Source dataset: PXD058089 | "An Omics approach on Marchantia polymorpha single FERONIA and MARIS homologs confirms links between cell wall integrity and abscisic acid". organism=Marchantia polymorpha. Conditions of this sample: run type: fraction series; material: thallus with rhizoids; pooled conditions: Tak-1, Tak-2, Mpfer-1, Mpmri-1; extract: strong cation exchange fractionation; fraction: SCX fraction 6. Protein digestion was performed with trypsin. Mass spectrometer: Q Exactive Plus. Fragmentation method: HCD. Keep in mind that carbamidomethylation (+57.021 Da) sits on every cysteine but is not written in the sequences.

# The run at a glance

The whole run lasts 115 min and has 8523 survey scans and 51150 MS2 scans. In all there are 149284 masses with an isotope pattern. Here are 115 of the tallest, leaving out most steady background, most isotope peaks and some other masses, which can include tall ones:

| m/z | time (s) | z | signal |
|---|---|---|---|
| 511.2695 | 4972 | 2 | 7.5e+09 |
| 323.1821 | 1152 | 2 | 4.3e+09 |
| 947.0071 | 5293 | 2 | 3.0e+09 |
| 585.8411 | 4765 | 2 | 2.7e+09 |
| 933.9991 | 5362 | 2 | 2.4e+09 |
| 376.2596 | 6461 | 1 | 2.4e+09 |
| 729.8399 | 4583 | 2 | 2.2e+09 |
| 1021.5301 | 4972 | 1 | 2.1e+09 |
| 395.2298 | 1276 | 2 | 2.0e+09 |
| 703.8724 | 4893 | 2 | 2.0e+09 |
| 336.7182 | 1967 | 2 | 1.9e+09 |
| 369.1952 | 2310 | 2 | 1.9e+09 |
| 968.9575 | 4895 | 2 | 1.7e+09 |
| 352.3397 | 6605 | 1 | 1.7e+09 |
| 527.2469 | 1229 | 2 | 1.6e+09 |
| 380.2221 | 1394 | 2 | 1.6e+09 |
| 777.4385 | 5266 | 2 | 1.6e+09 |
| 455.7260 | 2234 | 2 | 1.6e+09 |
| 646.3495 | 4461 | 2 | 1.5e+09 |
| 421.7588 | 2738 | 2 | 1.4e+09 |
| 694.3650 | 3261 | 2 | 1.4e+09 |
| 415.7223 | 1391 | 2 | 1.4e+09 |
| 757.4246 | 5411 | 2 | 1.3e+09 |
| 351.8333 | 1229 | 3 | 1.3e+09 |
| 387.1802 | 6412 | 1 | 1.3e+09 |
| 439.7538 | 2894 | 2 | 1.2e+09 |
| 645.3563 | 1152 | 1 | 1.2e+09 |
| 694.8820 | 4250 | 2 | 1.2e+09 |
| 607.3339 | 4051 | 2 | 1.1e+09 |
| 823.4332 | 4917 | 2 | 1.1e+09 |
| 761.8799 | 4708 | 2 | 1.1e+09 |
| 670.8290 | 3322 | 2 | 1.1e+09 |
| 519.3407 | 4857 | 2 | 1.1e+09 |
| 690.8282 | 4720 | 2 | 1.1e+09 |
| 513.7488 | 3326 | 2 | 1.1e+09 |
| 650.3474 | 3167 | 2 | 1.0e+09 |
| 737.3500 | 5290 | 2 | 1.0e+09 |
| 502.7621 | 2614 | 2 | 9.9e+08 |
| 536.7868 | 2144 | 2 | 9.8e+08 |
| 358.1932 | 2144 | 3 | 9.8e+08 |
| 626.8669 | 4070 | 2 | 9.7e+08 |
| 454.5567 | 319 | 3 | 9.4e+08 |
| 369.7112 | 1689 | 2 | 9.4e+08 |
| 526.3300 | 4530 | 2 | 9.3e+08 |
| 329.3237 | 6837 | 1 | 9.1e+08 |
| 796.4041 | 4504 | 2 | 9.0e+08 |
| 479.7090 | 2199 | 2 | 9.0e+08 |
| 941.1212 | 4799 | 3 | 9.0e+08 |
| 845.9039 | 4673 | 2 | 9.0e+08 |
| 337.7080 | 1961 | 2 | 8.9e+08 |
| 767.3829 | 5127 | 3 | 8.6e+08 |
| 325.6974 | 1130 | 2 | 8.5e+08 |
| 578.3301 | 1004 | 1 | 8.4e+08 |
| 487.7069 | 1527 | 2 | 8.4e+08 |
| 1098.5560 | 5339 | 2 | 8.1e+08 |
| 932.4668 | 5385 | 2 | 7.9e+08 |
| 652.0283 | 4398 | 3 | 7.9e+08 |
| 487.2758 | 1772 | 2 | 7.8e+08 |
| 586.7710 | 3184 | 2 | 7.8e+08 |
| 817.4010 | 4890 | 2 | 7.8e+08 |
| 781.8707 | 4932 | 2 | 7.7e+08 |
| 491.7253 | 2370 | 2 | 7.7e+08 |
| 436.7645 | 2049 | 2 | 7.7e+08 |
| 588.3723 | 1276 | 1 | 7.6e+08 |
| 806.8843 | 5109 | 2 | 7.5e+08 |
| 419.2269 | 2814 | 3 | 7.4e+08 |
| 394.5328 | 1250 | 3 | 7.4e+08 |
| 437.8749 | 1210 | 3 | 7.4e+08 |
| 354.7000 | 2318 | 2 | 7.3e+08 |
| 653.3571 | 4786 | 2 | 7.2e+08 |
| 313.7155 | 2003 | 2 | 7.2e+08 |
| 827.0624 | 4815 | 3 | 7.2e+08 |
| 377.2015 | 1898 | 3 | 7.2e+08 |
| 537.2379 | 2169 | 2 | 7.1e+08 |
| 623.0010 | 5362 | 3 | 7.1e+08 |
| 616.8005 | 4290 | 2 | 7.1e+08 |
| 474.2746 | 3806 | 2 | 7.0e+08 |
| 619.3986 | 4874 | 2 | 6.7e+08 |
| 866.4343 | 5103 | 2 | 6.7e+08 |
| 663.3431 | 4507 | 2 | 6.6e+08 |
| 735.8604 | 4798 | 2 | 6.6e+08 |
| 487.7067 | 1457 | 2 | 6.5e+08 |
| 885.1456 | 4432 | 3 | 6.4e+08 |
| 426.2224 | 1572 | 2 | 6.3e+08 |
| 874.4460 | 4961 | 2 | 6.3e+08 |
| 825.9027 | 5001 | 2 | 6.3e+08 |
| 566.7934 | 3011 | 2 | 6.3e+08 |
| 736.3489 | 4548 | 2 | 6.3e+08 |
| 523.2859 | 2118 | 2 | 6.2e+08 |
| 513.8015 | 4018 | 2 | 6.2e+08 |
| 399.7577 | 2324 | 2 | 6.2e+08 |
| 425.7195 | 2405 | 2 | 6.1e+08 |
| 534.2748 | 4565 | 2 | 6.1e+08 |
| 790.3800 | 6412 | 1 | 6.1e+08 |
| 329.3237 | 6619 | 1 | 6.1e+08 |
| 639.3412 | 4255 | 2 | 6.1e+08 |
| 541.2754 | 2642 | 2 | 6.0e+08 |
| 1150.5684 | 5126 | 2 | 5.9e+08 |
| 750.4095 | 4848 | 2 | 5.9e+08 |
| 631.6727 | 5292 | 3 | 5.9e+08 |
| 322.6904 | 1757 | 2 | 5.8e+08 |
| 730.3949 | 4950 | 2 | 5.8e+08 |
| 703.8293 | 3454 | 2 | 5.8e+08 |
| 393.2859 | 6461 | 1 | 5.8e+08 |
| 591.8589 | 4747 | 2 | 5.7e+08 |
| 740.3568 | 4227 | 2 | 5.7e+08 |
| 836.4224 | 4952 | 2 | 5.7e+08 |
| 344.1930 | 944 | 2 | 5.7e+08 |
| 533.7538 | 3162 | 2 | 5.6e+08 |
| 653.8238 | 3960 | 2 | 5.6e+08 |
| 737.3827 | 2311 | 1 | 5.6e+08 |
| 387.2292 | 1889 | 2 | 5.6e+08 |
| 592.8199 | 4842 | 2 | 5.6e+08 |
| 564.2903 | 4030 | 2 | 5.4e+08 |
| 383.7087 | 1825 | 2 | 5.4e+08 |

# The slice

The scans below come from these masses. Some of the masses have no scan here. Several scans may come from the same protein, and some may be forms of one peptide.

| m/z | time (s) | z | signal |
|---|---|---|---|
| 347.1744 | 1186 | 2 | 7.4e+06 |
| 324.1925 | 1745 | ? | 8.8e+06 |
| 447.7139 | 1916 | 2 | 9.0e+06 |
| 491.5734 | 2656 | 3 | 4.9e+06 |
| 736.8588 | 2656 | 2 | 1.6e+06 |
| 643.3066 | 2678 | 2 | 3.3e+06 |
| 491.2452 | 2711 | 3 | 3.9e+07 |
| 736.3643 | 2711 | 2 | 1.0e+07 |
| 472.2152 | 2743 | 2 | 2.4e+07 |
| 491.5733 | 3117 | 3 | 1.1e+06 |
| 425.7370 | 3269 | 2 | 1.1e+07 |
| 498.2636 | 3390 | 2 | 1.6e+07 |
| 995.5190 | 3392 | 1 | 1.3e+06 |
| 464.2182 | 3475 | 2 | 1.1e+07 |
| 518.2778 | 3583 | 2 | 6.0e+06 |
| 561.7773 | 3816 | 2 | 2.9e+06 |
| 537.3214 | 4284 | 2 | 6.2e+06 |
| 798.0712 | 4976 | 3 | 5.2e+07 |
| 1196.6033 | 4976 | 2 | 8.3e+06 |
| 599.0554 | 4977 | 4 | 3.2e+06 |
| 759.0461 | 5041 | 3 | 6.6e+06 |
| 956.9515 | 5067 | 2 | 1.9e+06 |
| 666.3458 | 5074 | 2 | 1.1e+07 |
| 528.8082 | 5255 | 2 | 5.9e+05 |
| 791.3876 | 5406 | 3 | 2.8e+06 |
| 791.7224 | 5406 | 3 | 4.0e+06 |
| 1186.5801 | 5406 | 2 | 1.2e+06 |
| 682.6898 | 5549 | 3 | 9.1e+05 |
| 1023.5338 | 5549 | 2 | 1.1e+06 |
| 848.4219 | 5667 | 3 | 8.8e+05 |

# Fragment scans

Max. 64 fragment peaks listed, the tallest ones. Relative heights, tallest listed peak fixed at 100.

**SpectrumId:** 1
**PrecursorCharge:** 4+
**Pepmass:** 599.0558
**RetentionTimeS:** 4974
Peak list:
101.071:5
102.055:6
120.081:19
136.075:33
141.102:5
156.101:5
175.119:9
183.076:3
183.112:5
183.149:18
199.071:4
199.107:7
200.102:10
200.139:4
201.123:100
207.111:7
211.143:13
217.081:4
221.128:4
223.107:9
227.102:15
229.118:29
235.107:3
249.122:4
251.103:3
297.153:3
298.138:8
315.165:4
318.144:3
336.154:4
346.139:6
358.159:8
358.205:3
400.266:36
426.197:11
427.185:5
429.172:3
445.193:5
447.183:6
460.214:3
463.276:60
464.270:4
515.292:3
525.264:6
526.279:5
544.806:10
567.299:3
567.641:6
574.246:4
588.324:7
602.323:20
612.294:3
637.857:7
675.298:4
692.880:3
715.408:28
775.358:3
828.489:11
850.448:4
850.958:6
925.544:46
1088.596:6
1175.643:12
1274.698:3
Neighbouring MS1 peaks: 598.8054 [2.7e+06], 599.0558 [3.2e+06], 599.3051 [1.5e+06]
Fragment ions: 175.119 y1 | 400.266 y3 | 515.292 y4 | 602.323 y5 | 715.408 y6 | 358.205 y6(2+) | 828.489 y7 | 925.544 y8 | 463.276 y8(2+) | 1088.596 y9 | 544.806 y9(2+) | 1175.643 y10 | 588.324 y10(2+) | 1274.698 y11 | 637.857 y11(2+) | 850.448 y15(2+) | 567.299 y15(3+) | 229.118 b2 | 358.159 b3 | 445.193 b4 | 692.880 y12-18(2+) | 427.185 b4-18 | 574.246 b5-18 | 675.298 b6-18 | 201.123 a2 | 183.149 PI-28 internal | 199.071 ES-18 internal | 199.107 TP internal | 200.102 AQ internal | 207.111 SF-28 internal | 211.143 PI internal | 217.081 ES internal | 221.128 FT-28 internal | 223.107 SY-28 internal | 227.102 PE internal | 235.107 SF internal | 249.122 FT internal | 251.103 SY internal | 297.153 QVS-18 internal | 298.138 PEA internal | 315.165 QVS internal | 318.144 SFT-18 internal | 336.154 SFT internal | 426.197 PEAQ internal | 525.264 PEAQV internal | 612.294 PEAQVS internal | 101.071 imm. Q | 102.055 imm. E | 120.081 imm. F | 136.075 imm. Y
ID: DIESFTPEAQVSYPIISDPKR as its M+1 isotope (99%)

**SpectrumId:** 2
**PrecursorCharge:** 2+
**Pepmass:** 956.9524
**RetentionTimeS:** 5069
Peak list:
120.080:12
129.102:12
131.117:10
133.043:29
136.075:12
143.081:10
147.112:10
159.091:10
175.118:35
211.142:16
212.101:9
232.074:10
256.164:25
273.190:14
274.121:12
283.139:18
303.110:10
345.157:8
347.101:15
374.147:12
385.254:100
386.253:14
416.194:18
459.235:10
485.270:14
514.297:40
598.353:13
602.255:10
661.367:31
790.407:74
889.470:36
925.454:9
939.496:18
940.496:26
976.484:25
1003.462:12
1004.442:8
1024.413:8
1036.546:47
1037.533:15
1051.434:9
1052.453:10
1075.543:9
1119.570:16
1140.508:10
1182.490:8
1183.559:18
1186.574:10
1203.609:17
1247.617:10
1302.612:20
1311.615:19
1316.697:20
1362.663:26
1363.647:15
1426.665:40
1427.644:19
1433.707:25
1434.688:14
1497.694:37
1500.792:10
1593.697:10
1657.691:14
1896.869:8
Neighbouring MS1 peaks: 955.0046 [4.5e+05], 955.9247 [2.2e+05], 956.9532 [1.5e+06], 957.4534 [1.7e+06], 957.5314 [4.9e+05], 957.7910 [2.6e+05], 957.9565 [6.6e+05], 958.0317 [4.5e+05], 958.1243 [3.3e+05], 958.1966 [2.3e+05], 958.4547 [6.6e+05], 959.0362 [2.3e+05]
Fragment ions: 175.118 y1 | 385.254 y3 | 514.297 y4 | 661.367 y5 | 790.407 y6 | 889.470 y7 | 1036.546 y8 | 1183.559 y9 | 1311.615 y10 | 1426.665 y11 | 1497.694 y12 | 143.081 b2 | 256.164 b3 | 416.194 b4 | 602.255 b6 | 1024.413 b9 | 1362.663 y11-64 | 1433.707 y12-64 | 211.142 PI internal | 232.074 CA internal | 274.121 LC internal | 345.157 ALC internal | 347.101 CAD internal | 120.080 imm. F | 133.043 imm. C(cam)
ID: AALCADQM(+15.99)FVEFEPIR (99%)

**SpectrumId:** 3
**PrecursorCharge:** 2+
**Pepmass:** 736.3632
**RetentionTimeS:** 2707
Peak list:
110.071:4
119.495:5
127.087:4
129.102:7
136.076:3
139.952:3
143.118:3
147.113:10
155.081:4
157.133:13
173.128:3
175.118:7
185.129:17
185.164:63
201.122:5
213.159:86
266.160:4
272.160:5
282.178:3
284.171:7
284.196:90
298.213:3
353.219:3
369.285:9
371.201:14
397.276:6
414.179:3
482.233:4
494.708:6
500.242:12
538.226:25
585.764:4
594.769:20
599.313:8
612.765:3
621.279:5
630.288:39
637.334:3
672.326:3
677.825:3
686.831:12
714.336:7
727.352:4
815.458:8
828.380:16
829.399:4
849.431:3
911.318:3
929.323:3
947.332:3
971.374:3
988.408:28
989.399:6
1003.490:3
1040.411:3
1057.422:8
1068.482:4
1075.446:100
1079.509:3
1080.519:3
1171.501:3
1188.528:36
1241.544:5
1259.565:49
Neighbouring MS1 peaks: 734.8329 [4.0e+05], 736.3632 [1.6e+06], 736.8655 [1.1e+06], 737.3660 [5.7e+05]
Fragment ions: 147.113 y1 | 284.171 y2 | 371.201 y3 | 500.242 y4 | 599.313 y5 | 714.336 y6 | 828.380 y7 | 988.408 y8 | 494.708 y8(2+) | 1075.446 y9 | 538.226 y9(2+) | 1188.528 y10 | 594.769 y10(2+) | 1259.565 y11 | 630.288 y11(2+) | 686.831 y12(2+) | 213.159 b2 | 284.196 b3 | 397.276 b4 | 129.102 y1-18 | 266.160 y2-18 | 482.233 y4-18 | 971.374 y8-17 | 1057.422 y9-18 | 1171.501 y10-17 | 585.764 y10-18(2+) | 1241.544 y11-18 | 621.279 y11-18(2+) | 677.825 y12-18(2+) | 185.164 a2 | 369.285 a4 | 727.352 precursor-18(2+) | 157.133 LA-28 internal | 173.128 LS-28 internal | 185.129 LA internal | 201.122 LS internal | 272.160 ALS internal | 298.213 LAL internal | 110.071 imm. H
ID: VLALSCNDVESHK (99%)

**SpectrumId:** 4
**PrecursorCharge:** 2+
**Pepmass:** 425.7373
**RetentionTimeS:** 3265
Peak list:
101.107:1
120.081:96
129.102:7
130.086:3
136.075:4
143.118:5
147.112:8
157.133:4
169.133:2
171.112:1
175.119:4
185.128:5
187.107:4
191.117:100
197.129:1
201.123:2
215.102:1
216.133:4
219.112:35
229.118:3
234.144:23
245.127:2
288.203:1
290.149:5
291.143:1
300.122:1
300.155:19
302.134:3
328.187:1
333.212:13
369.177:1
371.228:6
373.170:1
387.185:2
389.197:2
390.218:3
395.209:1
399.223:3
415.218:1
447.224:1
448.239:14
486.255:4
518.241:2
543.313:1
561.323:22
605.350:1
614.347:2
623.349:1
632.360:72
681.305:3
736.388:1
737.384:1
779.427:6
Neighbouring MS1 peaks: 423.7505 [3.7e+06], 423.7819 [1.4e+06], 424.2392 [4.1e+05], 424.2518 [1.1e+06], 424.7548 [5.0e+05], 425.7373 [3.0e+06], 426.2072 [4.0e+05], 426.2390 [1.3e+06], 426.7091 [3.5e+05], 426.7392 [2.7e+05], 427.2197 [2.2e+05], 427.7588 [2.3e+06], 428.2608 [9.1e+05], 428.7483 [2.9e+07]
Fragment ions: 147.112 y1 | 234.144 y2 | 333.212 y3 | 448.239 y4 | 561.323 y5 | 632.360 y6 | 779.427 y7 | 390.218 y7(2+) | 219.112 b2 | 290.149 b3 | 129.102 y1-18 | 130.086 y1-17 | 216.133 y2-18 | 543.313 y5-18 | 614.347 y6-18 | 191.117 a2 | 157.133 AL-28 internal | 185.128 AL internal | 187.107 VS internal | 201.123 LD-28 internal | 215.102 DV internal | 229.118 LD internal | 300.155 ALD internal | 302.134 DVS internal | 328.187 LDV internal | 399.223 ALDV internal | 415.218 LDVS internal | 447.224 FALD internal | 101.107 imm. K | 120.081 imm. F
ID: AFALDVSK (99%)

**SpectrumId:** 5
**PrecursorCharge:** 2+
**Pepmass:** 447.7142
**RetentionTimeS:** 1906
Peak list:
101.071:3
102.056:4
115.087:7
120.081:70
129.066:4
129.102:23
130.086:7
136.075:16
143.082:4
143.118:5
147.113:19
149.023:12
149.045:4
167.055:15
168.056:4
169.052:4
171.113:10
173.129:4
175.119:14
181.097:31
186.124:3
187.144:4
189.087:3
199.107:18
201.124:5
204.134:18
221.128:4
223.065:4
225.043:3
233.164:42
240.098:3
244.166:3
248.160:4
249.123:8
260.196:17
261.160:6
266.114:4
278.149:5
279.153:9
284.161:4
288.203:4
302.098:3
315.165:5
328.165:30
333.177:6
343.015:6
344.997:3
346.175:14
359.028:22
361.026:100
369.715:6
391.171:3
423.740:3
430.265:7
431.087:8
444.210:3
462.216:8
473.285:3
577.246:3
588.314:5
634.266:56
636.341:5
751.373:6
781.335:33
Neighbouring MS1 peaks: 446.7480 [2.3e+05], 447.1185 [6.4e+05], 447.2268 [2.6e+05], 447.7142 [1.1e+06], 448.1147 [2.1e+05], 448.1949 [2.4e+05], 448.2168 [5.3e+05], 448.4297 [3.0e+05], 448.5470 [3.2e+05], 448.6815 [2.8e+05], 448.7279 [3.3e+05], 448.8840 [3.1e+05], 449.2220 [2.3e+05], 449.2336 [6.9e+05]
Fragment ions: 147.113 y1 | 204.134 y2 | 333.177 y3 | 462.216 y4 | 577.246 y5 | 634.266 y6 | 781.335 y7 | 391.171 y7(2+) | 261.160 b2 | 129.102 y1-18 | 130.086 y1-17 | 186.124 y2-18 | 315.165 y3-18 | 444.210 y4-18 | 233.164 a2 | 302.098 GDE internal | 102.056 imm. E | 120.081 imm. F
ID: LFGDEEGK (99%)

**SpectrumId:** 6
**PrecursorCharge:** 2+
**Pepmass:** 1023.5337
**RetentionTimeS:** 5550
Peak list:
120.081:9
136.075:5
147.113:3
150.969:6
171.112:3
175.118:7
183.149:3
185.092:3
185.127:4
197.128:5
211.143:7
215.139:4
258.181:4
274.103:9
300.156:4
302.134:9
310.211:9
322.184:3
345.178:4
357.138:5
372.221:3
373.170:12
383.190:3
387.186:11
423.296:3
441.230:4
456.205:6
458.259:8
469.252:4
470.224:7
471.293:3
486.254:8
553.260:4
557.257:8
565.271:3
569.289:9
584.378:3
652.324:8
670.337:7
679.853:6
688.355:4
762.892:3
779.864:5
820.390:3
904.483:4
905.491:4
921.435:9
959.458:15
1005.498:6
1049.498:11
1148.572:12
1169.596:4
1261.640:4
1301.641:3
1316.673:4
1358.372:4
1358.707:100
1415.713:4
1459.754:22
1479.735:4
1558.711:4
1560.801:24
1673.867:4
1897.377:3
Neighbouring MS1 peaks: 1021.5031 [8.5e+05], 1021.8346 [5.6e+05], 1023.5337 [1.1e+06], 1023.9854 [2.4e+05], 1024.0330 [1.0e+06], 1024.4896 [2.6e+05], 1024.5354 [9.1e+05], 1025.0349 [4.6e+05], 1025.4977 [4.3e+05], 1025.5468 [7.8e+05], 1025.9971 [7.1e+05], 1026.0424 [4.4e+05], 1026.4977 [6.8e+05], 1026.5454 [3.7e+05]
Fragment ions: 175.118 y1 | 322.184 y2 | 469.252 y3 | 820.390 y6 | 921.435 y7 | 1049.498 y8 | 1148.572 y9 | 1261.640 y10 | 1358.707 y11 | 679.853 y11(2+) | 1459.754 y12 | 1560.801 y13 | 1673.867 y14 | 302.134 b3 | 373.170 b4 | 486.254 b5 | 688.355 b7 | 569.289 b6-18 | 670.337 b7-18 | 345.178 a4 | 458.259 a5 | 183.149 PI-28 internal | 185.127 AL internal | 197.128 LT-18 internal | 211.143 PI internal | 215.139 LT internal | 274.103 SDA internal | 300.156 DAL internal | 310.211 PIV internal | 387.186 SDAL internal | 120.081 imm. F | 136.075 imm. Y
ID: VSDALTTPIVQTSTYFFR (99%)

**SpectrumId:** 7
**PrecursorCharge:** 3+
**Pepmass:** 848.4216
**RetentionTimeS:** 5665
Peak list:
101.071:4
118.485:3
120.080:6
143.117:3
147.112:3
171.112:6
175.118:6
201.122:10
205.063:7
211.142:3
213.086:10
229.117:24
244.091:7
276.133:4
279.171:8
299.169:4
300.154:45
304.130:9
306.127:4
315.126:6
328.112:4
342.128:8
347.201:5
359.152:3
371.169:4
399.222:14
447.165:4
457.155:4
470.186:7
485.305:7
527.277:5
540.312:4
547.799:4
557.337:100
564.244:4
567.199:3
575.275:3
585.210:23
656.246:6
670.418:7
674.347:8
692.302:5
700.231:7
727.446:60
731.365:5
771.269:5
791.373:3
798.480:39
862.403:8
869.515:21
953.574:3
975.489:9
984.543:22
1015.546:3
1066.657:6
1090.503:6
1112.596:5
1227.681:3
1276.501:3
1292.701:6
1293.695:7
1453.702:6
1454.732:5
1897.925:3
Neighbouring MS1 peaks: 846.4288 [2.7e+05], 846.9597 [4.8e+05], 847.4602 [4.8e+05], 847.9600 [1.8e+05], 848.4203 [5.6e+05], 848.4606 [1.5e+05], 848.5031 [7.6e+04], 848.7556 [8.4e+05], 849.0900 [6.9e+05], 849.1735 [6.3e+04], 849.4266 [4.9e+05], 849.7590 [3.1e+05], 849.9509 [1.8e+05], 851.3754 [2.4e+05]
Fragment ions: 175.118 y1 | 347.201 y3 | 557.337 y5 | 279.171 y5(2+) | 670.418 y6 | 727.446 y7 | 798.480 y8 | 869.515 y9 | 984.543 y10 | 1112.596 y11 | 1453.702 y14 | 229.117 b2 | 300.154 b3 | 399.222 b4 | 527.277 b5 | 674.347 b6 | 731.365 b7 | 862.403 b8 | 975.489 b9 | 1090.503 b10 | 540.312 y5-17 | 547.799 y11-18(2+) | 201.122 a2 | 143.117 AV-28 internal | 171.112 AV internal | 211.142 IP internal | 213.086 DP internal | 244.091 QD internal | 276.133 QF internal | 299.169 AVQ internal | 315.126 QDA internal | 328.112 DPD internal | 342.128 PDE internal | 457.155 DPDE internal | 470.186 PDEQ internal | 585.210 PDEQD internal | 656.246 PDEQDA internal | 101.071 imm. Q | 120.080 imm. F
ID: DLAVQFGMLDPDEQDAAGIPLTAR (99%)

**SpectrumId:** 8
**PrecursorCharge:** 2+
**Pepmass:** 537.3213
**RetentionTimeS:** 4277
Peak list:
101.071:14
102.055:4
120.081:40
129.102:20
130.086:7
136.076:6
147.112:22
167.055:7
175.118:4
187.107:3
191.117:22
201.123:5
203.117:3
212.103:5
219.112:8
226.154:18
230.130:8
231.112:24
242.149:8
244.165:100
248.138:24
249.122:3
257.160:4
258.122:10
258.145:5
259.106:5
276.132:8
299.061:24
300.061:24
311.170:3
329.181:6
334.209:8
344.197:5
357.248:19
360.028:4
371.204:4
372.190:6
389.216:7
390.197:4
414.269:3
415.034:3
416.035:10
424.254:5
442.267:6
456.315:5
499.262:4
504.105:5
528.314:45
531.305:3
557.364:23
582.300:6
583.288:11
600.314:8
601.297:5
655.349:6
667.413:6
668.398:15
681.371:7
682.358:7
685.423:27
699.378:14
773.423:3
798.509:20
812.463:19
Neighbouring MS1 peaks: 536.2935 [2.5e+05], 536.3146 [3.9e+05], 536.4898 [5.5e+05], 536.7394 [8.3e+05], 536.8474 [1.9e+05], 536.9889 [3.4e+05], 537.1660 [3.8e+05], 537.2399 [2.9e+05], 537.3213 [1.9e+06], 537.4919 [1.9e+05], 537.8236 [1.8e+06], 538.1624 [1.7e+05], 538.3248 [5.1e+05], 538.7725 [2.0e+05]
Fragment ions: 147.112 y1 | 244.165 y2 | 357.248 y3 | 456.315 y4 | 557.364 y5 | 685.423 y6 | 798.509 y7 | 276.132 b2 | 389.216 b3 | 129.102 y1-18 | 130.086 y1-17 | 226.154 y2-18 | 667.413 y6-18 | 668.398 y6-17 | 334.209 y6-18(2+) | 258.122 b2-18 | 259.106 b2-17 | 371.204 b3-18 | 372.190 b3-17 | 499.262 b4-18 | 600.314 b5-18 | 601.297 b5-17 | 699.378 b6-18 | 812.463 b7-18 | 101.071 a1 | 248.138 a2 | 528.314 precursor-18(2+) | 201.123 TV internal | 242.149 IQ internal | 311.170 QTV-18 internal | 329.181 QTV internal | 442.267 IQTV internal | 120.081 imm. F
ID: QFIQTVLPK (99%)

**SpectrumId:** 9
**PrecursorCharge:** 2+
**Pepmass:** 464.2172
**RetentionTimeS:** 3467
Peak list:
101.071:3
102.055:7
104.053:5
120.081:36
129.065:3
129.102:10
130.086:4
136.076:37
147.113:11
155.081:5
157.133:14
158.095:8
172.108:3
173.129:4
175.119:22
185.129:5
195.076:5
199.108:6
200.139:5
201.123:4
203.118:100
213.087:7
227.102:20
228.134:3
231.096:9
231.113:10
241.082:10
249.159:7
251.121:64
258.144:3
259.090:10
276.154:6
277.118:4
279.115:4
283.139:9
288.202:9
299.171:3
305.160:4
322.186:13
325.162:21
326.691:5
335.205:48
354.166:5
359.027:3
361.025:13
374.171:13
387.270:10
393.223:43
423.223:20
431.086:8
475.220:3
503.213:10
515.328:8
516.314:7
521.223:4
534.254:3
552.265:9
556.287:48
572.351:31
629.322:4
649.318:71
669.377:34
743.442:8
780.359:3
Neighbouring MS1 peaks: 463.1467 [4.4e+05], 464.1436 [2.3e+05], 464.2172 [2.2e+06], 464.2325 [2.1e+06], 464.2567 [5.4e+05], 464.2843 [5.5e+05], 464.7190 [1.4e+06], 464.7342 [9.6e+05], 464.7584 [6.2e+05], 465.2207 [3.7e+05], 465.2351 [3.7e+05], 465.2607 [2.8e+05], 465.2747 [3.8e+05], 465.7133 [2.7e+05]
Fragment ions: 147.113 y1 | 276.154 y2 | 423.223 y3 | 552.265 y4 | 649.318 y5 | 325.162 y5(2+) | 780.359 y6 | 279.115 b2 | 129.102 y1-18 | 130.086 y1-17 | 258.144 y2-18 | 534.254 y4-18 | 251.121 a2 | 374.171 PEF internal | 503.213 PEFE internal | 102.055 imm. E | 104.053 imm. M | 120.081 imm. F
ID: FMPEFEK (99%)

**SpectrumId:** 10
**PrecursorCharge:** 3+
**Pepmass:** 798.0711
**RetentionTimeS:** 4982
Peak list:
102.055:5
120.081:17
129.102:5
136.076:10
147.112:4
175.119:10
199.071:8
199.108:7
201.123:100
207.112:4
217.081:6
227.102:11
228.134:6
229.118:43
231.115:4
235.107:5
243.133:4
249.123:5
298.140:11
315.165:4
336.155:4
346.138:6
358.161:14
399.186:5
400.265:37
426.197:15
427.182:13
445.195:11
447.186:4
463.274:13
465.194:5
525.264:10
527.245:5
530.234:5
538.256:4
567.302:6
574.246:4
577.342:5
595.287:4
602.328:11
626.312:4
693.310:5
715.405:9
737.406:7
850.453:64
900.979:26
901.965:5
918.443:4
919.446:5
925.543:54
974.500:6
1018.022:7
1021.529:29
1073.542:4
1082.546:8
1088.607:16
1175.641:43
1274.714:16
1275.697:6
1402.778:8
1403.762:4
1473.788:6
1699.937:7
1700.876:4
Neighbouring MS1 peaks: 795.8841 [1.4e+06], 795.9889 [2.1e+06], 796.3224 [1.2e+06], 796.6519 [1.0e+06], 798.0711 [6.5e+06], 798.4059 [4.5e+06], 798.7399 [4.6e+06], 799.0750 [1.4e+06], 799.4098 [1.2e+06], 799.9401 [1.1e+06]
Fragment ions: 175.119 y1 | 400.265 y3 | 602.328 y5 | 715.405 y6 | 925.543 y8 | 463.274 y8(2+) | 1088.607 y9 | 1175.641 y10 | 1274.714 y11 | 1402.778 y12 | 1473.788 y13 | 737.406 y13(2+) | 850.453 y15(2+) | 900.979 y16(2+) | 974.500 y17(2+) | 1018.022 y18(2+) | 1082.546 y19(2+) | 229.118 b2 | 358.161 b3 | 445.195 b4 | 693.310 b6 | 1073.542 y19-18(2+) | 427.182 b4-18 | 574.246 b5-18 | 201.123 a2 | 199.071 ES-18 internal | 199.108 TP internal | 207.112 SF-28 internal | 217.081 ES internal | 227.102 PE internal | 228.134 QV internal | 235.107 SF internal | 243.133 IE internal | 249.123 FT internal | 298.140 PEA internal | 315.165 QVS internal | 336.155 SFT internal | 399.186 TPEA internal | 426.197 PEAQ internal | 465.194 ESFT internal | 525.264 PEAQV internal | 102.055 imm. E | 120.081 imm. F | 136.076 imm. Y
ID: DIESFTPEAQVSYPIISDPKR (99%)

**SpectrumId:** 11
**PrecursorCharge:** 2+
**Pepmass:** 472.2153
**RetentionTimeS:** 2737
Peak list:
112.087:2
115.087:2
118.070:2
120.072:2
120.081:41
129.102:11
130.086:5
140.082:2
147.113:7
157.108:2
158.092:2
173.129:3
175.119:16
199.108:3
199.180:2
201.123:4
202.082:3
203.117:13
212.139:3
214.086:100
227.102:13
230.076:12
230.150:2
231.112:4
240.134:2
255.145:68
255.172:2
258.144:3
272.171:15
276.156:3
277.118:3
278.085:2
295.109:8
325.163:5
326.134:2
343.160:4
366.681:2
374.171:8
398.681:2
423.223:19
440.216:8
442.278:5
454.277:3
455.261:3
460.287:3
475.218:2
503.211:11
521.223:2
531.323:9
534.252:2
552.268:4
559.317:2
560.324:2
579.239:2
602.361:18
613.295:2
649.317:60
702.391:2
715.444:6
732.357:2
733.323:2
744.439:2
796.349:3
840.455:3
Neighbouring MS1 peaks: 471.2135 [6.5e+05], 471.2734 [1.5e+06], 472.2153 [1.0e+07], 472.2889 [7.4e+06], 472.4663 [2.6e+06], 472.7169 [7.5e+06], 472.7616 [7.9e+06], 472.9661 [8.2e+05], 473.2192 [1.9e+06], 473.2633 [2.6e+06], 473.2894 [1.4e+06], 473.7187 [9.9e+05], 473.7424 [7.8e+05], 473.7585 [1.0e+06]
Relative to scan 9, this peptide measures about 16.00 Da heavier. The peaks in common include that scan's y1, y2, y3, y4, y5 and y5(2+). Shifted by that mass: scan 9's b2 to 295.109, y6 to 796.349.
Fragment ions: 147.113 y1 | 276.156 y2 | 423.223 y3 | 552.268 y4 | 649.317 y5 | 325.163 y5(2+) | 796.349 y6 | 398.681 y6(2+) | 295.109 b2 | 129.102 y1-18 | 130.086 y1-17 | 258.144 y2-18 | 534.252 y4-18 | 732.357 y6-64 | 366.681 y6-64(2+) | 231.112 b2-64 | 733.323 b6-64 | 440.216 precursor-64(2+) | 374.171 PEF internal | 503.211 PEFE internal | 120.081 imm. F
ID: FM(+15.99)PEFEK (99%)

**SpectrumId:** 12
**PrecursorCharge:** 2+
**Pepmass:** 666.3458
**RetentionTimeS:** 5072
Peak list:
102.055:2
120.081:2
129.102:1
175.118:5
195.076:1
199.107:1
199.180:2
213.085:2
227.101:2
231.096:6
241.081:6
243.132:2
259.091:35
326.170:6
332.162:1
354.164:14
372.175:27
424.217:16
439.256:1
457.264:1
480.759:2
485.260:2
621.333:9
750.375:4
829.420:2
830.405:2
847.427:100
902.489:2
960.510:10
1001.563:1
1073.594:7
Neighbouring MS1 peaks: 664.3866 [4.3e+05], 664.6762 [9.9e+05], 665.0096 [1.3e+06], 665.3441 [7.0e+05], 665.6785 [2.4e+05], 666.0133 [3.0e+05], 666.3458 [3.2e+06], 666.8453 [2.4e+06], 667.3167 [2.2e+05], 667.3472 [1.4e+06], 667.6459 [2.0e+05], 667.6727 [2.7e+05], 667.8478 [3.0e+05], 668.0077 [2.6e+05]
Fragment ions: 175.118 y1 | 621.333 y5 | 750.375 y6 | 847.427 y7 | 424.217 y7(2+) | 960.510 y8 | 480.759 y8(2+) | 1073.594 y9 | 259.091 b2 | 372.175 b3 | 485.260 b4 | 829.420 y7-18 | 830.405 y7-17 | 241.081 b2-18 | 354.164 b3-18 | 102.055 a1 | 231.096 a2 | 457.264 a4 | 199.107 PE-28 internal | 227.101 PE internal | 243.132 EL internal | 120.081 imm. F
ID: EELLPEGFLER (99%)

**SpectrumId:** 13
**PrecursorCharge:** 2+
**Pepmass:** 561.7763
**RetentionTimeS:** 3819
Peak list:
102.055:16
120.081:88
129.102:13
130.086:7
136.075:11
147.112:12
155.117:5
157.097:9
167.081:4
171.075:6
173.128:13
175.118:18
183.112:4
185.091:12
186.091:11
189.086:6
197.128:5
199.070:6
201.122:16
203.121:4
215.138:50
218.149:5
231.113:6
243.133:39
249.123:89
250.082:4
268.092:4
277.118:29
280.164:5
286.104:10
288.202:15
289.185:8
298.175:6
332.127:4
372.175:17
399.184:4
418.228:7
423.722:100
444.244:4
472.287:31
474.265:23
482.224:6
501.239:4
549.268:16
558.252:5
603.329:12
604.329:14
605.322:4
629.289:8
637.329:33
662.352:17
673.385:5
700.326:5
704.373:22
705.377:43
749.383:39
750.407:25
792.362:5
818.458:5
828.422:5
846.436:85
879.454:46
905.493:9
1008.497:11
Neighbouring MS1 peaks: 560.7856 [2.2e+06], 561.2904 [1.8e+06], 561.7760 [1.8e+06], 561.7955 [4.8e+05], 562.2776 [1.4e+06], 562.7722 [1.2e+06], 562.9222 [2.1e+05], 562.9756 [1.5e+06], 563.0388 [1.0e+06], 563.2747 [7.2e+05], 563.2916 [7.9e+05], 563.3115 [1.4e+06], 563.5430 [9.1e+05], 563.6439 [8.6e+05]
Fragment ions: 147.112 y1 | 218.149 y2 | 289.185 y3 | 418.228 y4 | 549.268 y5 | 662.352 y6 | 749.383 y7 | 846.436 y8 | 423.722 y8(2+) | 277.118 b2 | 129.102 y1-18 | 130.086 y1-17 | 201.122 y2-17 | 828.422 y8-18 | 249.123 a2 | 157.097 PS-28 internal | 167.081 PS-18 internal | 185.091 PS internal | 280.164 PSL-18 internal | 298.175 PSL internal | 332.127 MEA internal | 102.055 imm. E | 120.081 imm. F
ID: FEPSLMEAAK (99%)
Probable second peptide in the scan: LEELYGEIR (2+, m/z 561.30): 175.118 y1 | 243.133 b2 | 288.202 y2 | 372.175 b3 | 474.265 y4 | 637.329 y5 | 750.407 y6 | 879.454 y7 | 1008.497 y8

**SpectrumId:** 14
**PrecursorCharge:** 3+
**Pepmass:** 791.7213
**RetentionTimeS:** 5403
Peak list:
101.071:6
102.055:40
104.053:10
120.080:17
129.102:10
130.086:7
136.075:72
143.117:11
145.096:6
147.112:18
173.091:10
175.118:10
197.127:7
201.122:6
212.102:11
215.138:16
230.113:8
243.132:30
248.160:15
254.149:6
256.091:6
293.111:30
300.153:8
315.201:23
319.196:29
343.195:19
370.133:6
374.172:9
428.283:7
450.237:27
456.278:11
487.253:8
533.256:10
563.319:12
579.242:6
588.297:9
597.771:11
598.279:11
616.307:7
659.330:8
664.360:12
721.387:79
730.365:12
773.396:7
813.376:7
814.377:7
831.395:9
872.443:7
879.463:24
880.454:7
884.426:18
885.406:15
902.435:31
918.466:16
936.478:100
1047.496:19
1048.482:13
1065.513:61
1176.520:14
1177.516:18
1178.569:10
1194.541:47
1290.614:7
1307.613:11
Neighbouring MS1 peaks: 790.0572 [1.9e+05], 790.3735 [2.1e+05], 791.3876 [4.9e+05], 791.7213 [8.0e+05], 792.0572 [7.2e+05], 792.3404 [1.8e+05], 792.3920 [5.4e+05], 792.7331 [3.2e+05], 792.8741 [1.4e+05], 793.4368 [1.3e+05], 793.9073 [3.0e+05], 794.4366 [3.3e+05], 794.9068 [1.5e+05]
Fragment ions: 147.112 y1 | 248.160 y2 | 319.196 y3 | 450.237 y4 | 563.319 y5 | 664.360 y6 | 721.387 y7 | 879.463 y9 | 936.478 y10 | 533.256 y11(2+) | 173.091 b2 | 230.113 b3 | 343.195 b4 | 456.278 b5 | 616.307 b6 | 831.395 b8 | 902.435 b9 | 1065.513 b10 | 1194.541 b11 | 1307.613 b12 | 129.102 y1-18 | 130.086 y1-17 | 918.466 y10-18 | 813.376 y16-17(2+) | 212.102 b3-18 | 814.377 b8-17 | 884.426 b9-18 | 885.406 b9-17 | 1047.496 b10-18 | 1048.482 b10-17 | 1176.520 b11-18 | 1177.516 b11-17 | 1290.614 b12-17 | 145.096 a2 | 315.201 a4 | 428.283 a5 | 197.127 TL-18 internal | 215.138 TL internal | 243.132 EL internal | 293.111 YE internal | 300.153 LEG internal | 102.055 imm. E | 104.053 imm. M | 136.075 imm. Y
ID: ATGILCNTAYELEGSAGTLMATK as its M+1 isotope (99%)

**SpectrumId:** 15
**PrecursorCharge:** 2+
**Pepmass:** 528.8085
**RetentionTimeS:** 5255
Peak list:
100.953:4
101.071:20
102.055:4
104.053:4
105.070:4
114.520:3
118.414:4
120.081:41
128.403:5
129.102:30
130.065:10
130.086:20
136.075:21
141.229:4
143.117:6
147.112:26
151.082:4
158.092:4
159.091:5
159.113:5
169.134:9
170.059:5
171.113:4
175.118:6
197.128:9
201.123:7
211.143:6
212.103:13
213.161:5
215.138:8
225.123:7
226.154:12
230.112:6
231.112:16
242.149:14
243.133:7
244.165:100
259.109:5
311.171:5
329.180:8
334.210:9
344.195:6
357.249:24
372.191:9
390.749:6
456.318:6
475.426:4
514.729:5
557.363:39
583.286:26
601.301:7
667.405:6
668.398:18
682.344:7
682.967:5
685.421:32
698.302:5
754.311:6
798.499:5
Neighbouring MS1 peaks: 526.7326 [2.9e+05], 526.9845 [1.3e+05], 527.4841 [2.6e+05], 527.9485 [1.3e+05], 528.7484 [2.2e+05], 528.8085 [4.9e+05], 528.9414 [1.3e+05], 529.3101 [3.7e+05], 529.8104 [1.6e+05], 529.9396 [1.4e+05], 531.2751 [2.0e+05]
Against scan 8, the neutral mass is about 17.03 Da lighter. Recurring here: scan 8's y1, y2, y3, y4, y5, y6 and y7. Shifted by that mass: scan 8's b2 to 259.109, b3 to 372.191.
Fragment ions: 147.112 y1 | 244.165 y2 | 357.249 y3 | 456.318 y4 | 557.363 y5 | 685.421 y6 | 798.499 y7 | 259.109 b2 | 372.191 b3 | 601.301 b5 | 129.102 y1-18 | 130.086 y1-17 | 226.154 y2-18 | 667.405 y6-18 | 668.398 y6-17 | 334.210 y6-18(2+) | 390.749 y7-18(2+) | 583.286 b5-18 | 231.112 a2 | 344.195 a3 | 201.123 TV internal | 211.143 LP internal | 212.103 QT-18 internal | 213.161 VL internal | 230.112 QT internal | 242.149 IQ internal | 311.171 QTV-18 internal | 329.180 QTV internal | 101.071 imm. Q | 120.081 imm. F
ID: (-17.03)-QFIQTVLPK (99%)

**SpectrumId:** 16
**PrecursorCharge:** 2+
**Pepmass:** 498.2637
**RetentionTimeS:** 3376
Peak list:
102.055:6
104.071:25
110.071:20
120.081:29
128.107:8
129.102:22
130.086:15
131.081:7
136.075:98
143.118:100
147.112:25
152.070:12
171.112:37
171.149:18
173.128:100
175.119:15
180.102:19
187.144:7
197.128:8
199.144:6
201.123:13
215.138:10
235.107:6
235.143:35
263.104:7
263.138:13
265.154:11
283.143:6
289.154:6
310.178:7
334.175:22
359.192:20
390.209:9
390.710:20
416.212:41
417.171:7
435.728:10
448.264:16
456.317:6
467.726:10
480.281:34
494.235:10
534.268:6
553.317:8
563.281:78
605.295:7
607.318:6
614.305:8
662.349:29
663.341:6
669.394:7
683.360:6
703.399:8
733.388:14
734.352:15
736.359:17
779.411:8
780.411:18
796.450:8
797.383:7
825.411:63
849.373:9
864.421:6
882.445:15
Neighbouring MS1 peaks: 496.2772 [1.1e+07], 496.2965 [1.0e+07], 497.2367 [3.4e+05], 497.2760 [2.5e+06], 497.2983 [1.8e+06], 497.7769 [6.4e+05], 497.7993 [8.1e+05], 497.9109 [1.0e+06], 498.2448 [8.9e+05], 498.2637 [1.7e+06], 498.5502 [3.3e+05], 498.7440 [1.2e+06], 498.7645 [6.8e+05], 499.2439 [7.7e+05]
Fragment ions: 147.112 y1 | 359.192 y3 | 416.212 y4 | 563.281 y5 | 662.349 y6 | 825.411 y7 | 171.112 b2 | 334.175 b3 | 129.102 y1-18 | 130.086 y1-17 | 143.118 a2 | 235.143 VY-28 internal | 263.138 VY internal | 120.081 imm. F | 136.075 imm. Y
ID: AVYVFGPDK (99%)

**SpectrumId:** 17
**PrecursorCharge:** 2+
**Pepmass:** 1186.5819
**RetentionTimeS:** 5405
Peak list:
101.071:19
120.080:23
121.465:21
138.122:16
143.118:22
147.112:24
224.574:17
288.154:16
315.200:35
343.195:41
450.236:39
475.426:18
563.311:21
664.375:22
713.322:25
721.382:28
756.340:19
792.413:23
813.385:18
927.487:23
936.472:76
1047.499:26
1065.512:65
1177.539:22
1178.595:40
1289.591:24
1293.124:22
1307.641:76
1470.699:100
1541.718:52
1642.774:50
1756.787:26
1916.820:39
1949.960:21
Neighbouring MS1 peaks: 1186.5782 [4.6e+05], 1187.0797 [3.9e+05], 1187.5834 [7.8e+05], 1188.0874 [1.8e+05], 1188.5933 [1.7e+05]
Fragment ions: 147.112 y1 | 450.236 y4 | 563.311 y5 | 664.375 y6 | 721.382 y7 | 792.413 y8 | 936.472 y10 | 1178.595 y12 | 1470.699 y14 | 1541.718 y15 | 1642.774 y16 | 1916.820 y18 | 343.195 b4 | 1065.512 b10 | 1307.641 b12 | 713.322 b7-17 | 813.385 b8-18 | 1047.499 b10-18 | 1177.539 b11-17 | 1289.591 b12-18 | 315.200 a4
ID: ATGILCNTAYELEGSAGTLMATK (99%)

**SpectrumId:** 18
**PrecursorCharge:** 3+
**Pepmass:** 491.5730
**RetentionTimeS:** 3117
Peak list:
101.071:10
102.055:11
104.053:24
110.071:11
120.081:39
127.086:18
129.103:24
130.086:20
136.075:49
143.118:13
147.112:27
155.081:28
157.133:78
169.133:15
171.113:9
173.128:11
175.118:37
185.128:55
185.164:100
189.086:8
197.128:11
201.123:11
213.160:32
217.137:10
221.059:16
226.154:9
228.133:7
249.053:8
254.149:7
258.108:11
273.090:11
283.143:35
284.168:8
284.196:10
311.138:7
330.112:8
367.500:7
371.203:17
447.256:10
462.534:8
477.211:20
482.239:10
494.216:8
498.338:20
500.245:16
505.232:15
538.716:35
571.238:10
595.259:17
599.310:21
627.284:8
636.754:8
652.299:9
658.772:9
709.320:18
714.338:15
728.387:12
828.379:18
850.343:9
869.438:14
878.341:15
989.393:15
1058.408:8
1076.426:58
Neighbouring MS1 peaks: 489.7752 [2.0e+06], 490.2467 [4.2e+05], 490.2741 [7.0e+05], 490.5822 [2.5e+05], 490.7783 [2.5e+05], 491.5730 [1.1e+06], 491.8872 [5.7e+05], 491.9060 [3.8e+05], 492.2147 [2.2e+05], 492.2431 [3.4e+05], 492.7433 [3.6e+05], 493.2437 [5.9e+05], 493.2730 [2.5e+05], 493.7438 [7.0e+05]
Relative to scan 3, this peptide measures about 0.99 Da heavier. Shared peaks include scan 3's b2, b3, y1, y2, y3, y4, y5 and y6. Moved by the same mass, divided by the ion's charge: that scan's y8 to 989.393, y9 to 1076.426, y9(2+) to 538.716, y10(2+) to 595.259.
Fragment ions: 147.112 y1 | 284.168 y2 | 371.203 y3 | 500.245 y4 | 599.310 y5 | 714.338 y6 | 989.393 y8 | 1076.426 y9 | 538.716 y9(2+) | 595.259 y10(2+) | 213.160 b2 | 284.196 b3 | 129.103 y1-18 | 130.086 y1-17 | 482.239 y4-18 | 1058.408 y9-18 | 185.164 a2 | 102.055 imm. E | 110.071 imm. H
ID: VLALSCN(+0.98)DVESHK (95%)

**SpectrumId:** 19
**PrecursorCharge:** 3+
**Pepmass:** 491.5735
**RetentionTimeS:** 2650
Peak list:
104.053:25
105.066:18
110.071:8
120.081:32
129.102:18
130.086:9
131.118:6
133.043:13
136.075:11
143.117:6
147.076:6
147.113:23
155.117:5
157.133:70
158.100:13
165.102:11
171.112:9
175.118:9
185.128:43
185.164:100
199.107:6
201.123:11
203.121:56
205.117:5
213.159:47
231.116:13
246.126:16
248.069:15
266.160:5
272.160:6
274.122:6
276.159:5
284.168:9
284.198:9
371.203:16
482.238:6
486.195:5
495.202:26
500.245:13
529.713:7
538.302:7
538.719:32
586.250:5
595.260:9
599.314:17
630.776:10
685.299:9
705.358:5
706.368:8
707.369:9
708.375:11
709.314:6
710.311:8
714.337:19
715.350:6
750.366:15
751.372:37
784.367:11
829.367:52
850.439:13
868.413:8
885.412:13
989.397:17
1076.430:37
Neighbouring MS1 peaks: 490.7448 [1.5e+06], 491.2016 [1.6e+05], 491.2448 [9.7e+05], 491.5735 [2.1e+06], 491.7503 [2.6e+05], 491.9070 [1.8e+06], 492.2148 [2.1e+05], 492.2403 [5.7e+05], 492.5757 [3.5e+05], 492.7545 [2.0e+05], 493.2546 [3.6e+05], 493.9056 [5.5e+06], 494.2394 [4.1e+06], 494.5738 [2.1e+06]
Same precursor as scan 18, but 8 min earlier. Recurring here: scan 18's y3, y4, y5, y6, y8, y9, y9(2+) and y10(2+).
Fragment ions: 147.113 y1 | 284.168 y2 | 371.203 y3 | 500.245 y4 | 599.314 y5 | 714.337 y6 | 829.367 y7 | 989.397 y8 | 495.202 y8(2+) | 1076.430 y9 | 538.719 y9(2+) | 595.260 y10(2+) | 630.776 y11(2+) | 213.159 b2 | 284.198 b3 | 129.102 y1-18 | 130.086 y1-17 | 266.160 y2-18 | 482.238 y4-18 | 486.195 y8-18(2+) | 529.713 y9-18(2+) | 586.250 y10-18(2+) | 185.164 a2 | 157.133 LA-28 internal | 185.128 LA internal | 201.123 LS internal | 248.069 SC internal | 272.160 ALS internal | 110.071 imm. H | 133.043 imm. C(cam)
ID: VLALSCN(+0.98)DVESHK (99%)

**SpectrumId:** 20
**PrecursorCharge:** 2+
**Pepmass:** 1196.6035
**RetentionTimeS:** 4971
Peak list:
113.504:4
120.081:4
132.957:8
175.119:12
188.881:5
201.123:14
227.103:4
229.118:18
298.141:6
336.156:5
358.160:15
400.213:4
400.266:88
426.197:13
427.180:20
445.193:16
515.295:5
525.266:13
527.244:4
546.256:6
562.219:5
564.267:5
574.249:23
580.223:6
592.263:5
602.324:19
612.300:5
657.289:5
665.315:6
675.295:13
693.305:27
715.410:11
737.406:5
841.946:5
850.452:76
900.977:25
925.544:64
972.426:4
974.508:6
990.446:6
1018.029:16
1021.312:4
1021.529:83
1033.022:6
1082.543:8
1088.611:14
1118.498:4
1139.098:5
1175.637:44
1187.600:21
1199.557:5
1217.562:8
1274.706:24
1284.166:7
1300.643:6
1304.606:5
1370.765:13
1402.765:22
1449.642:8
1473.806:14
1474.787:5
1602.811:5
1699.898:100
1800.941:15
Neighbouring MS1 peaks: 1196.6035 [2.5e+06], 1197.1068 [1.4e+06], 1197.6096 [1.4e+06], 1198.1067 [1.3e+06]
The same neutral mass as scan 10, in a different charge state and at about the same time. Recurring here: that scan's y12, y13, y13(2+), y15(2+), y16(2+), y17(2+), y18(2+) and y19(2+).
Fragment ions: 175.119 y1 | 400.266 y3 | 515.295 y4 | 602.324 y5 | 715.410 y6 | 925.544 y8 | 1088.611 y9 | 1175.637 y10 | 1274.706 y11 | 1402.765 y12 | 1473.806 y13 | 737.406 y13(2+) | 1699.898 y15 | 850.452 y15(2+) | 1800.941 y16 | 900.977 y16(2+) | 974.508 y17(2+) | 1018.029 y18(2+) | 1082.543 y19(2+) | 1139.098 y20(2+) | 229.118 b2 | 358.160 b3 | 445.193 b4 | 592.263 b5 | 693.305 b6 | 990.446 b9 | 1118.498 b10 | 1217.562 b11 | 1304.606 b12 | 841.946 y15-17(2+) | 427.180 b4-18 | 574.249 b5-18 | 675.295 b6-18 | 972.426 b9-18 | 1199.557 b11-18 | 1449.642 b13-18 | 201.123 a2 | 564.267 a5 | 665.315 a6 | 1187.600 precursor-18(2+) | 227.103 PE internal | 298.141 PEA internal | 336.156 SFT internal | 426.197 PEAQ internal | 525.266 PEAQV internal | 612.300 PEAQVS internal | 120.081 imm. F
ID: DIESFTPEAQVSYPIISDPKR (99%)

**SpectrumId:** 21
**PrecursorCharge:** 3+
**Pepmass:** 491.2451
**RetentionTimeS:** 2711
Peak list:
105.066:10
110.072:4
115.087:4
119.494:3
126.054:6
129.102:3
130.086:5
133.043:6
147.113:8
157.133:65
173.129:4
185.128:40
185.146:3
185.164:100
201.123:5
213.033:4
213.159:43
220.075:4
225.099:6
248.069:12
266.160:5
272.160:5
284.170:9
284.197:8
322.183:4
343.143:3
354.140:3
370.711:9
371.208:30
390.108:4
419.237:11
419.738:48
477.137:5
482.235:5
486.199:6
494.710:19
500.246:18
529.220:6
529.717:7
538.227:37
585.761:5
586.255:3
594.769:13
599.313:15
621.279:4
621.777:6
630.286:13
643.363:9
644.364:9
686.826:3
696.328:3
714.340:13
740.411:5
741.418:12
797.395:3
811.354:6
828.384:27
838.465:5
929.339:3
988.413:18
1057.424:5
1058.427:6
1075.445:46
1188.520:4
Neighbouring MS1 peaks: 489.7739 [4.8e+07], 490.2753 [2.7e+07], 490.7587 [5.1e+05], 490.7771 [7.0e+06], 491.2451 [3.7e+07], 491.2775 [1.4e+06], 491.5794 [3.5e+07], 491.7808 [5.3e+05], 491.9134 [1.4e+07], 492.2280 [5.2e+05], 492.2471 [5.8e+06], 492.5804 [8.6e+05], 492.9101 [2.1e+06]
The same neutral mass as scan 3, in a different charge state and at about the same time. Shared peaks include that scan's y8, y8(2+), y9, y9(2+), y10, y10(2+), y11(2+) and y12(2+).
Fragment ions: 147.113 y1 | 284.170 y2 | 500.246 y4 | 599.313 y5 | 714.340 y6 | 828.384 y7 | 988.413 y8 | 494.710 y8(2+) | 1075.445 y9 | 538.227 y9(2+) | 1188.520 y10 | 594.769 y10(2+) | 630.286 y11(2+) | 686.826 y12(2+) | 213.159 b2 | 284.197 b3 | 129.102 y1-18 | 130.086 y1-17 | 266.160 y2-18 | 482.235 y4-18 | 696.328 y6-18 | 811.354 y7-17 | 486.199 y8-17(2+) | 1058.427 y9-17 | 529.220 y9-18(2+) | 529.717 y9-17(2+) | 585.761 y10-18(2+) | 586.255 y10-17(2+) | 621.279 y11-18(2+) | 621.777 y11-17(2+) | 185.164 a2 | 157.133 LA-28 internal | 173.129 LS-28 internal | 185.128 LA internal | 201.123 LS internal | 220.075 SC-28 internal | 225.099 SH internal | 248.069 SC internal | 272.160 ALS internal | 354.140 ESH internal | 390.108 CND internal | 477.137 SCND internal | 110.072 imm. H | 133.043 imm. C(cam)
ID: VLALSCNDVESHK (99%)

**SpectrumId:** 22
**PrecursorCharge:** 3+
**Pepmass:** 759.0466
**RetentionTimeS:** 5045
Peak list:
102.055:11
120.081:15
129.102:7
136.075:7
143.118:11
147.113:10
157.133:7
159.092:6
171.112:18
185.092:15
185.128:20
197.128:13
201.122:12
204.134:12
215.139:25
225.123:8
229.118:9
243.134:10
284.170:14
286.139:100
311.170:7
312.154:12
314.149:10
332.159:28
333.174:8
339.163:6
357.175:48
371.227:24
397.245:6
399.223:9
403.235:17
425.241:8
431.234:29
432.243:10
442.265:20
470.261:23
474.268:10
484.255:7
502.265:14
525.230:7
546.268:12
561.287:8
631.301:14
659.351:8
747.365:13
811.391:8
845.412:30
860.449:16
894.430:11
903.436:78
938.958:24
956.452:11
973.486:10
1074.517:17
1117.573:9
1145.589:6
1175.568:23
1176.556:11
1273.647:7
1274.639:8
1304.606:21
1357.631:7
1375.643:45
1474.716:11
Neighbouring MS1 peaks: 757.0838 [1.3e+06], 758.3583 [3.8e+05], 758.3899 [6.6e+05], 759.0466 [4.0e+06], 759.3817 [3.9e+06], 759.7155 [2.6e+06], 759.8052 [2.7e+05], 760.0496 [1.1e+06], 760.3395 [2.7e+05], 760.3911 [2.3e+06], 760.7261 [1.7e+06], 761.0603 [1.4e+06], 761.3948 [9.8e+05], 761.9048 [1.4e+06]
Fragment ions: 147.113 y1 | 284.170 y2 | 431.234 y3 | 546.268 y4 | 659.351 y5 | 845.412 y7 | 1074.517 y9 | 1175.568 y10 | 1304.606 y11 | 1375.643 y12 | 1474.716 y13 | 811.391 y14(2+) | 903.436 y16(2+) | 938.958 y17(2+) | 171.112 b2 | 286.139 b3 | 399.223 b4 | 470.261 b5 | 129.102 y1-18 | 956.452 y8-17 | 1357.631 y12-18 | 894.430 y16-18(2+) | 143.118 a2 | 371.227 a4 | 442.265 a5 | 157.133 LA-28 internal | 185.092 PS internal | 185.128 LA internal | 201.122 DL-28 internal | 215.139 EI-28 internal | 225.123 EI-18 internal | 229.118 DL internal | 243.134 EI internal | 314.149 PSF-18 internal | 332.159 PSF internal | 357.175 GDLA internal | 502.265 PSFVA internal | 102.055 imm. E | 120.081 imm. F
ID: LGDLAPSFVAETTQGEIDFHK (99%)

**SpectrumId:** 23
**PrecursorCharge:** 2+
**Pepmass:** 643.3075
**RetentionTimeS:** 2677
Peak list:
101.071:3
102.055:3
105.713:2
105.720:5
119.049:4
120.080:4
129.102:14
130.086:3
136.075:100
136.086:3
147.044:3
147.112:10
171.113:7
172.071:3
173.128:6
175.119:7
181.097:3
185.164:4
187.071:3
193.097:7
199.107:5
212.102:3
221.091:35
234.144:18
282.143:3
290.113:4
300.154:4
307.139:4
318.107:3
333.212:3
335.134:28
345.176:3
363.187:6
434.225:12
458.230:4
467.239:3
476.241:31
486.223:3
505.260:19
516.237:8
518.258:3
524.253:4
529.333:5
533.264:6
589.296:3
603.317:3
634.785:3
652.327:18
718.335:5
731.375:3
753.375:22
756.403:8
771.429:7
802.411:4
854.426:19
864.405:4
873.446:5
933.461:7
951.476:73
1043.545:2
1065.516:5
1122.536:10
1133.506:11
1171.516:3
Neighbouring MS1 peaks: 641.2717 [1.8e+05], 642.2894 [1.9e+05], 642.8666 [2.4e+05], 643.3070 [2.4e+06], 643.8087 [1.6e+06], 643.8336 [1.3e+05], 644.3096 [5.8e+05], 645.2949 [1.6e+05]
Fragment ions: 147.112 y1 | 234.144 y2 | 363.187 y3 | 434.225 y4 | 505.260 y5 | 652.327 y6 | 753.375 y7 | 854.426 y8 | 951.476 y9 | 476.241 y9(2+) | 1065.516 y10 | 533.264 y10(2+) | 1122.536 y11 | 221.091 b2 | 335.134 b3 | 129.102 y1-18 | 130.086 y1-17 | 345.176 y3-18 | 933.461 y9-18 | 467.239 y9-18(2+) | 524.253 y10-18(2+) | 318.107 b3-17 | 193.097 a2 | 307.139 a3 | 171.113 PT-28 internal | 172.071 GN internal | 181.097 PT-18 internal | 199.107 PT internal | 212.102 NP internal | 282.143 PTT-18 internal | 300.154 PTT internal | 518.258 PTTFA internal | 589.296 PTTFAA internal | 102.055 imm. E | 120.080 imm. F | 136.075 imm. Y
ID: YGNPTTFAAESK (99%)

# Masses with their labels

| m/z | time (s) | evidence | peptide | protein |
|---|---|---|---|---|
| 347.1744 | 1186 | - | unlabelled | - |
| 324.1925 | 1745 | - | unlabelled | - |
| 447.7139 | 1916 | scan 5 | LFGDEEGK | Glycosyltransferase (A0A176WDY9) |
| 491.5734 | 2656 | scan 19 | VLALSCN(+0.98)DVESHK | Peroxiredoxin (A0A176VZA8) |
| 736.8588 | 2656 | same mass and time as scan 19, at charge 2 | VLALSCN(+0.98)DVESHK | Peroxiredoxin (A0A176VZA8) |
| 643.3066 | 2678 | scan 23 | YGNPTTFAAESK | plant cystathionine gamma-synthase (A0A176WJG3) |
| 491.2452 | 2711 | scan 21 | VLALSCNDVESHK | Peroxiredoxin (A0A176VZA8) |
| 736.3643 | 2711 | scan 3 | VLALSCNDVESHK | Peroxiredoxin (A0A176VZA8) |
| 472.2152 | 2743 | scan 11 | FM(+15.99)PEFEK | Peroxiredoxin (A0A176VZA8) |
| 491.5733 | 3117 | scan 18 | VLALSCN(+0.98)DVESHK | Peroxiredoxin (A0A176VZA8) |
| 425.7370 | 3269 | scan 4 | AFALDVSK | GFO/IDH/MocA-like oxidoreductase domain-containing protein (A0A176VGS2) |
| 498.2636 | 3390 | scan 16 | AVYVFGPDK | Peroxiredoxin (A0A176VZA8) |
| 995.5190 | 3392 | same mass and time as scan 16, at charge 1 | AVYVFGPDK | Peroxiredoxin (A0A176VZA8) |
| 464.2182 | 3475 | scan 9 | FMPEFEK | Peroxiredoxin (A0A176VZA8) |
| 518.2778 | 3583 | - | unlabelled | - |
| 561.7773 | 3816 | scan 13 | FEPSLMEAAK | GFO/IDH/MocA-like oxidoreductase domain-containing protein (A0A176VGS2) |
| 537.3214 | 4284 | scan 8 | QFIQTVLPK | plant cystathionine gamma-synthase (A0A176WJG3) |
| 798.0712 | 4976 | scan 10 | DIESFTPEAQVSYPIISDPKR | Peroxiredoxin (A0A176VZA8) |
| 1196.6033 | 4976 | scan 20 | DIESFTPEAQVSYPIISDPKR | Peroxiredoxin (A0A176VZA8) |
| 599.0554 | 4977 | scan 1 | DIESFTPEAQVSYPIISDPKR as its M+1 isotope | Peroxiredoxin (A0A176VZA8) |
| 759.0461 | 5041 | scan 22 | LGDLAPSFVAETTQGEIDFHK | Peroxiredoxin (A0A176VZA8) |
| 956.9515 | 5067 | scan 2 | AALCADQM(+15.99)FVEFEPIR | Glycosyltransferase (A0A176WDY9) |
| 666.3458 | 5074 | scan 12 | EELLPEGFLER | Glycosyltransferase (A0A176WDY9) |
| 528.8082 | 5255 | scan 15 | (-17.03)-QFIQTVLPK | plant cystathionine gamma-synthase (A0A176WJG3) |
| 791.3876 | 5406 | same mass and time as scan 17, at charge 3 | ATGILCNTAYELEGSAGTLMATK | Glycosyltransferase (A0A176WDY9) |
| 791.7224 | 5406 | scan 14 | ATGILCNTAYELEGSAGTLMATK as its M+1 isotope | Glycosyltransferase (A0A176WDY9) |
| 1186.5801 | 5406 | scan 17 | ATGILCNTAYELEGSAGTLMATK | Glycosyltransferase (A0A176WDY9) |
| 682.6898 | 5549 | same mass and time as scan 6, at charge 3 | VSDALTTPIVQTSTYFFR | plant cystathionine gamma-synthase (A0A176WJG3) |
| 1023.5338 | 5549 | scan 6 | VSDALTTPIVQTSTYFFR | plant cystathionine gamma-synthase (A0A176WJG3) |
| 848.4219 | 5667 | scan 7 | DLAVQFGMLDPDEQDAAGIPLTAR | Peroxiredoxin (A0A176VZA8) |

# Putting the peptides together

- Scans 1, 3, 7, 9, 10, 11, 16, 18, 19, 20, 21 and 22: 6 peptides of Peroxiredoxin (AXG93_903s1190, A0A176VZA8). These scans cover residues 42-62, 92-98, 103-115 and 120-173 of its 258 residues.
- Scans 2, 5, 12, 14 and 17: 4 peptides of Glycosyltransferase (AXG93_4510s1110, A0A176WDY9). These scans cover residues 90-105, 212-234, 331-341 and 496-503 of its 540 residues.
- Scans 4 and 13: 2 peptides of GFO/IDH/MocA-like oxidoreductase domain-containing protein (AXG93_1050s1030, A0A176VGS2). These scans cover residues 295-304 and 460-467 of its 513 residues.
- Scans 6, 8, 15 and 23: 3 peptides of plant cystathionine gamma-synthase (AXG93_3242s1040, A0A176WJG3). These scans cover residues 424-441, 462-473 and 519-527 of its 796 residues.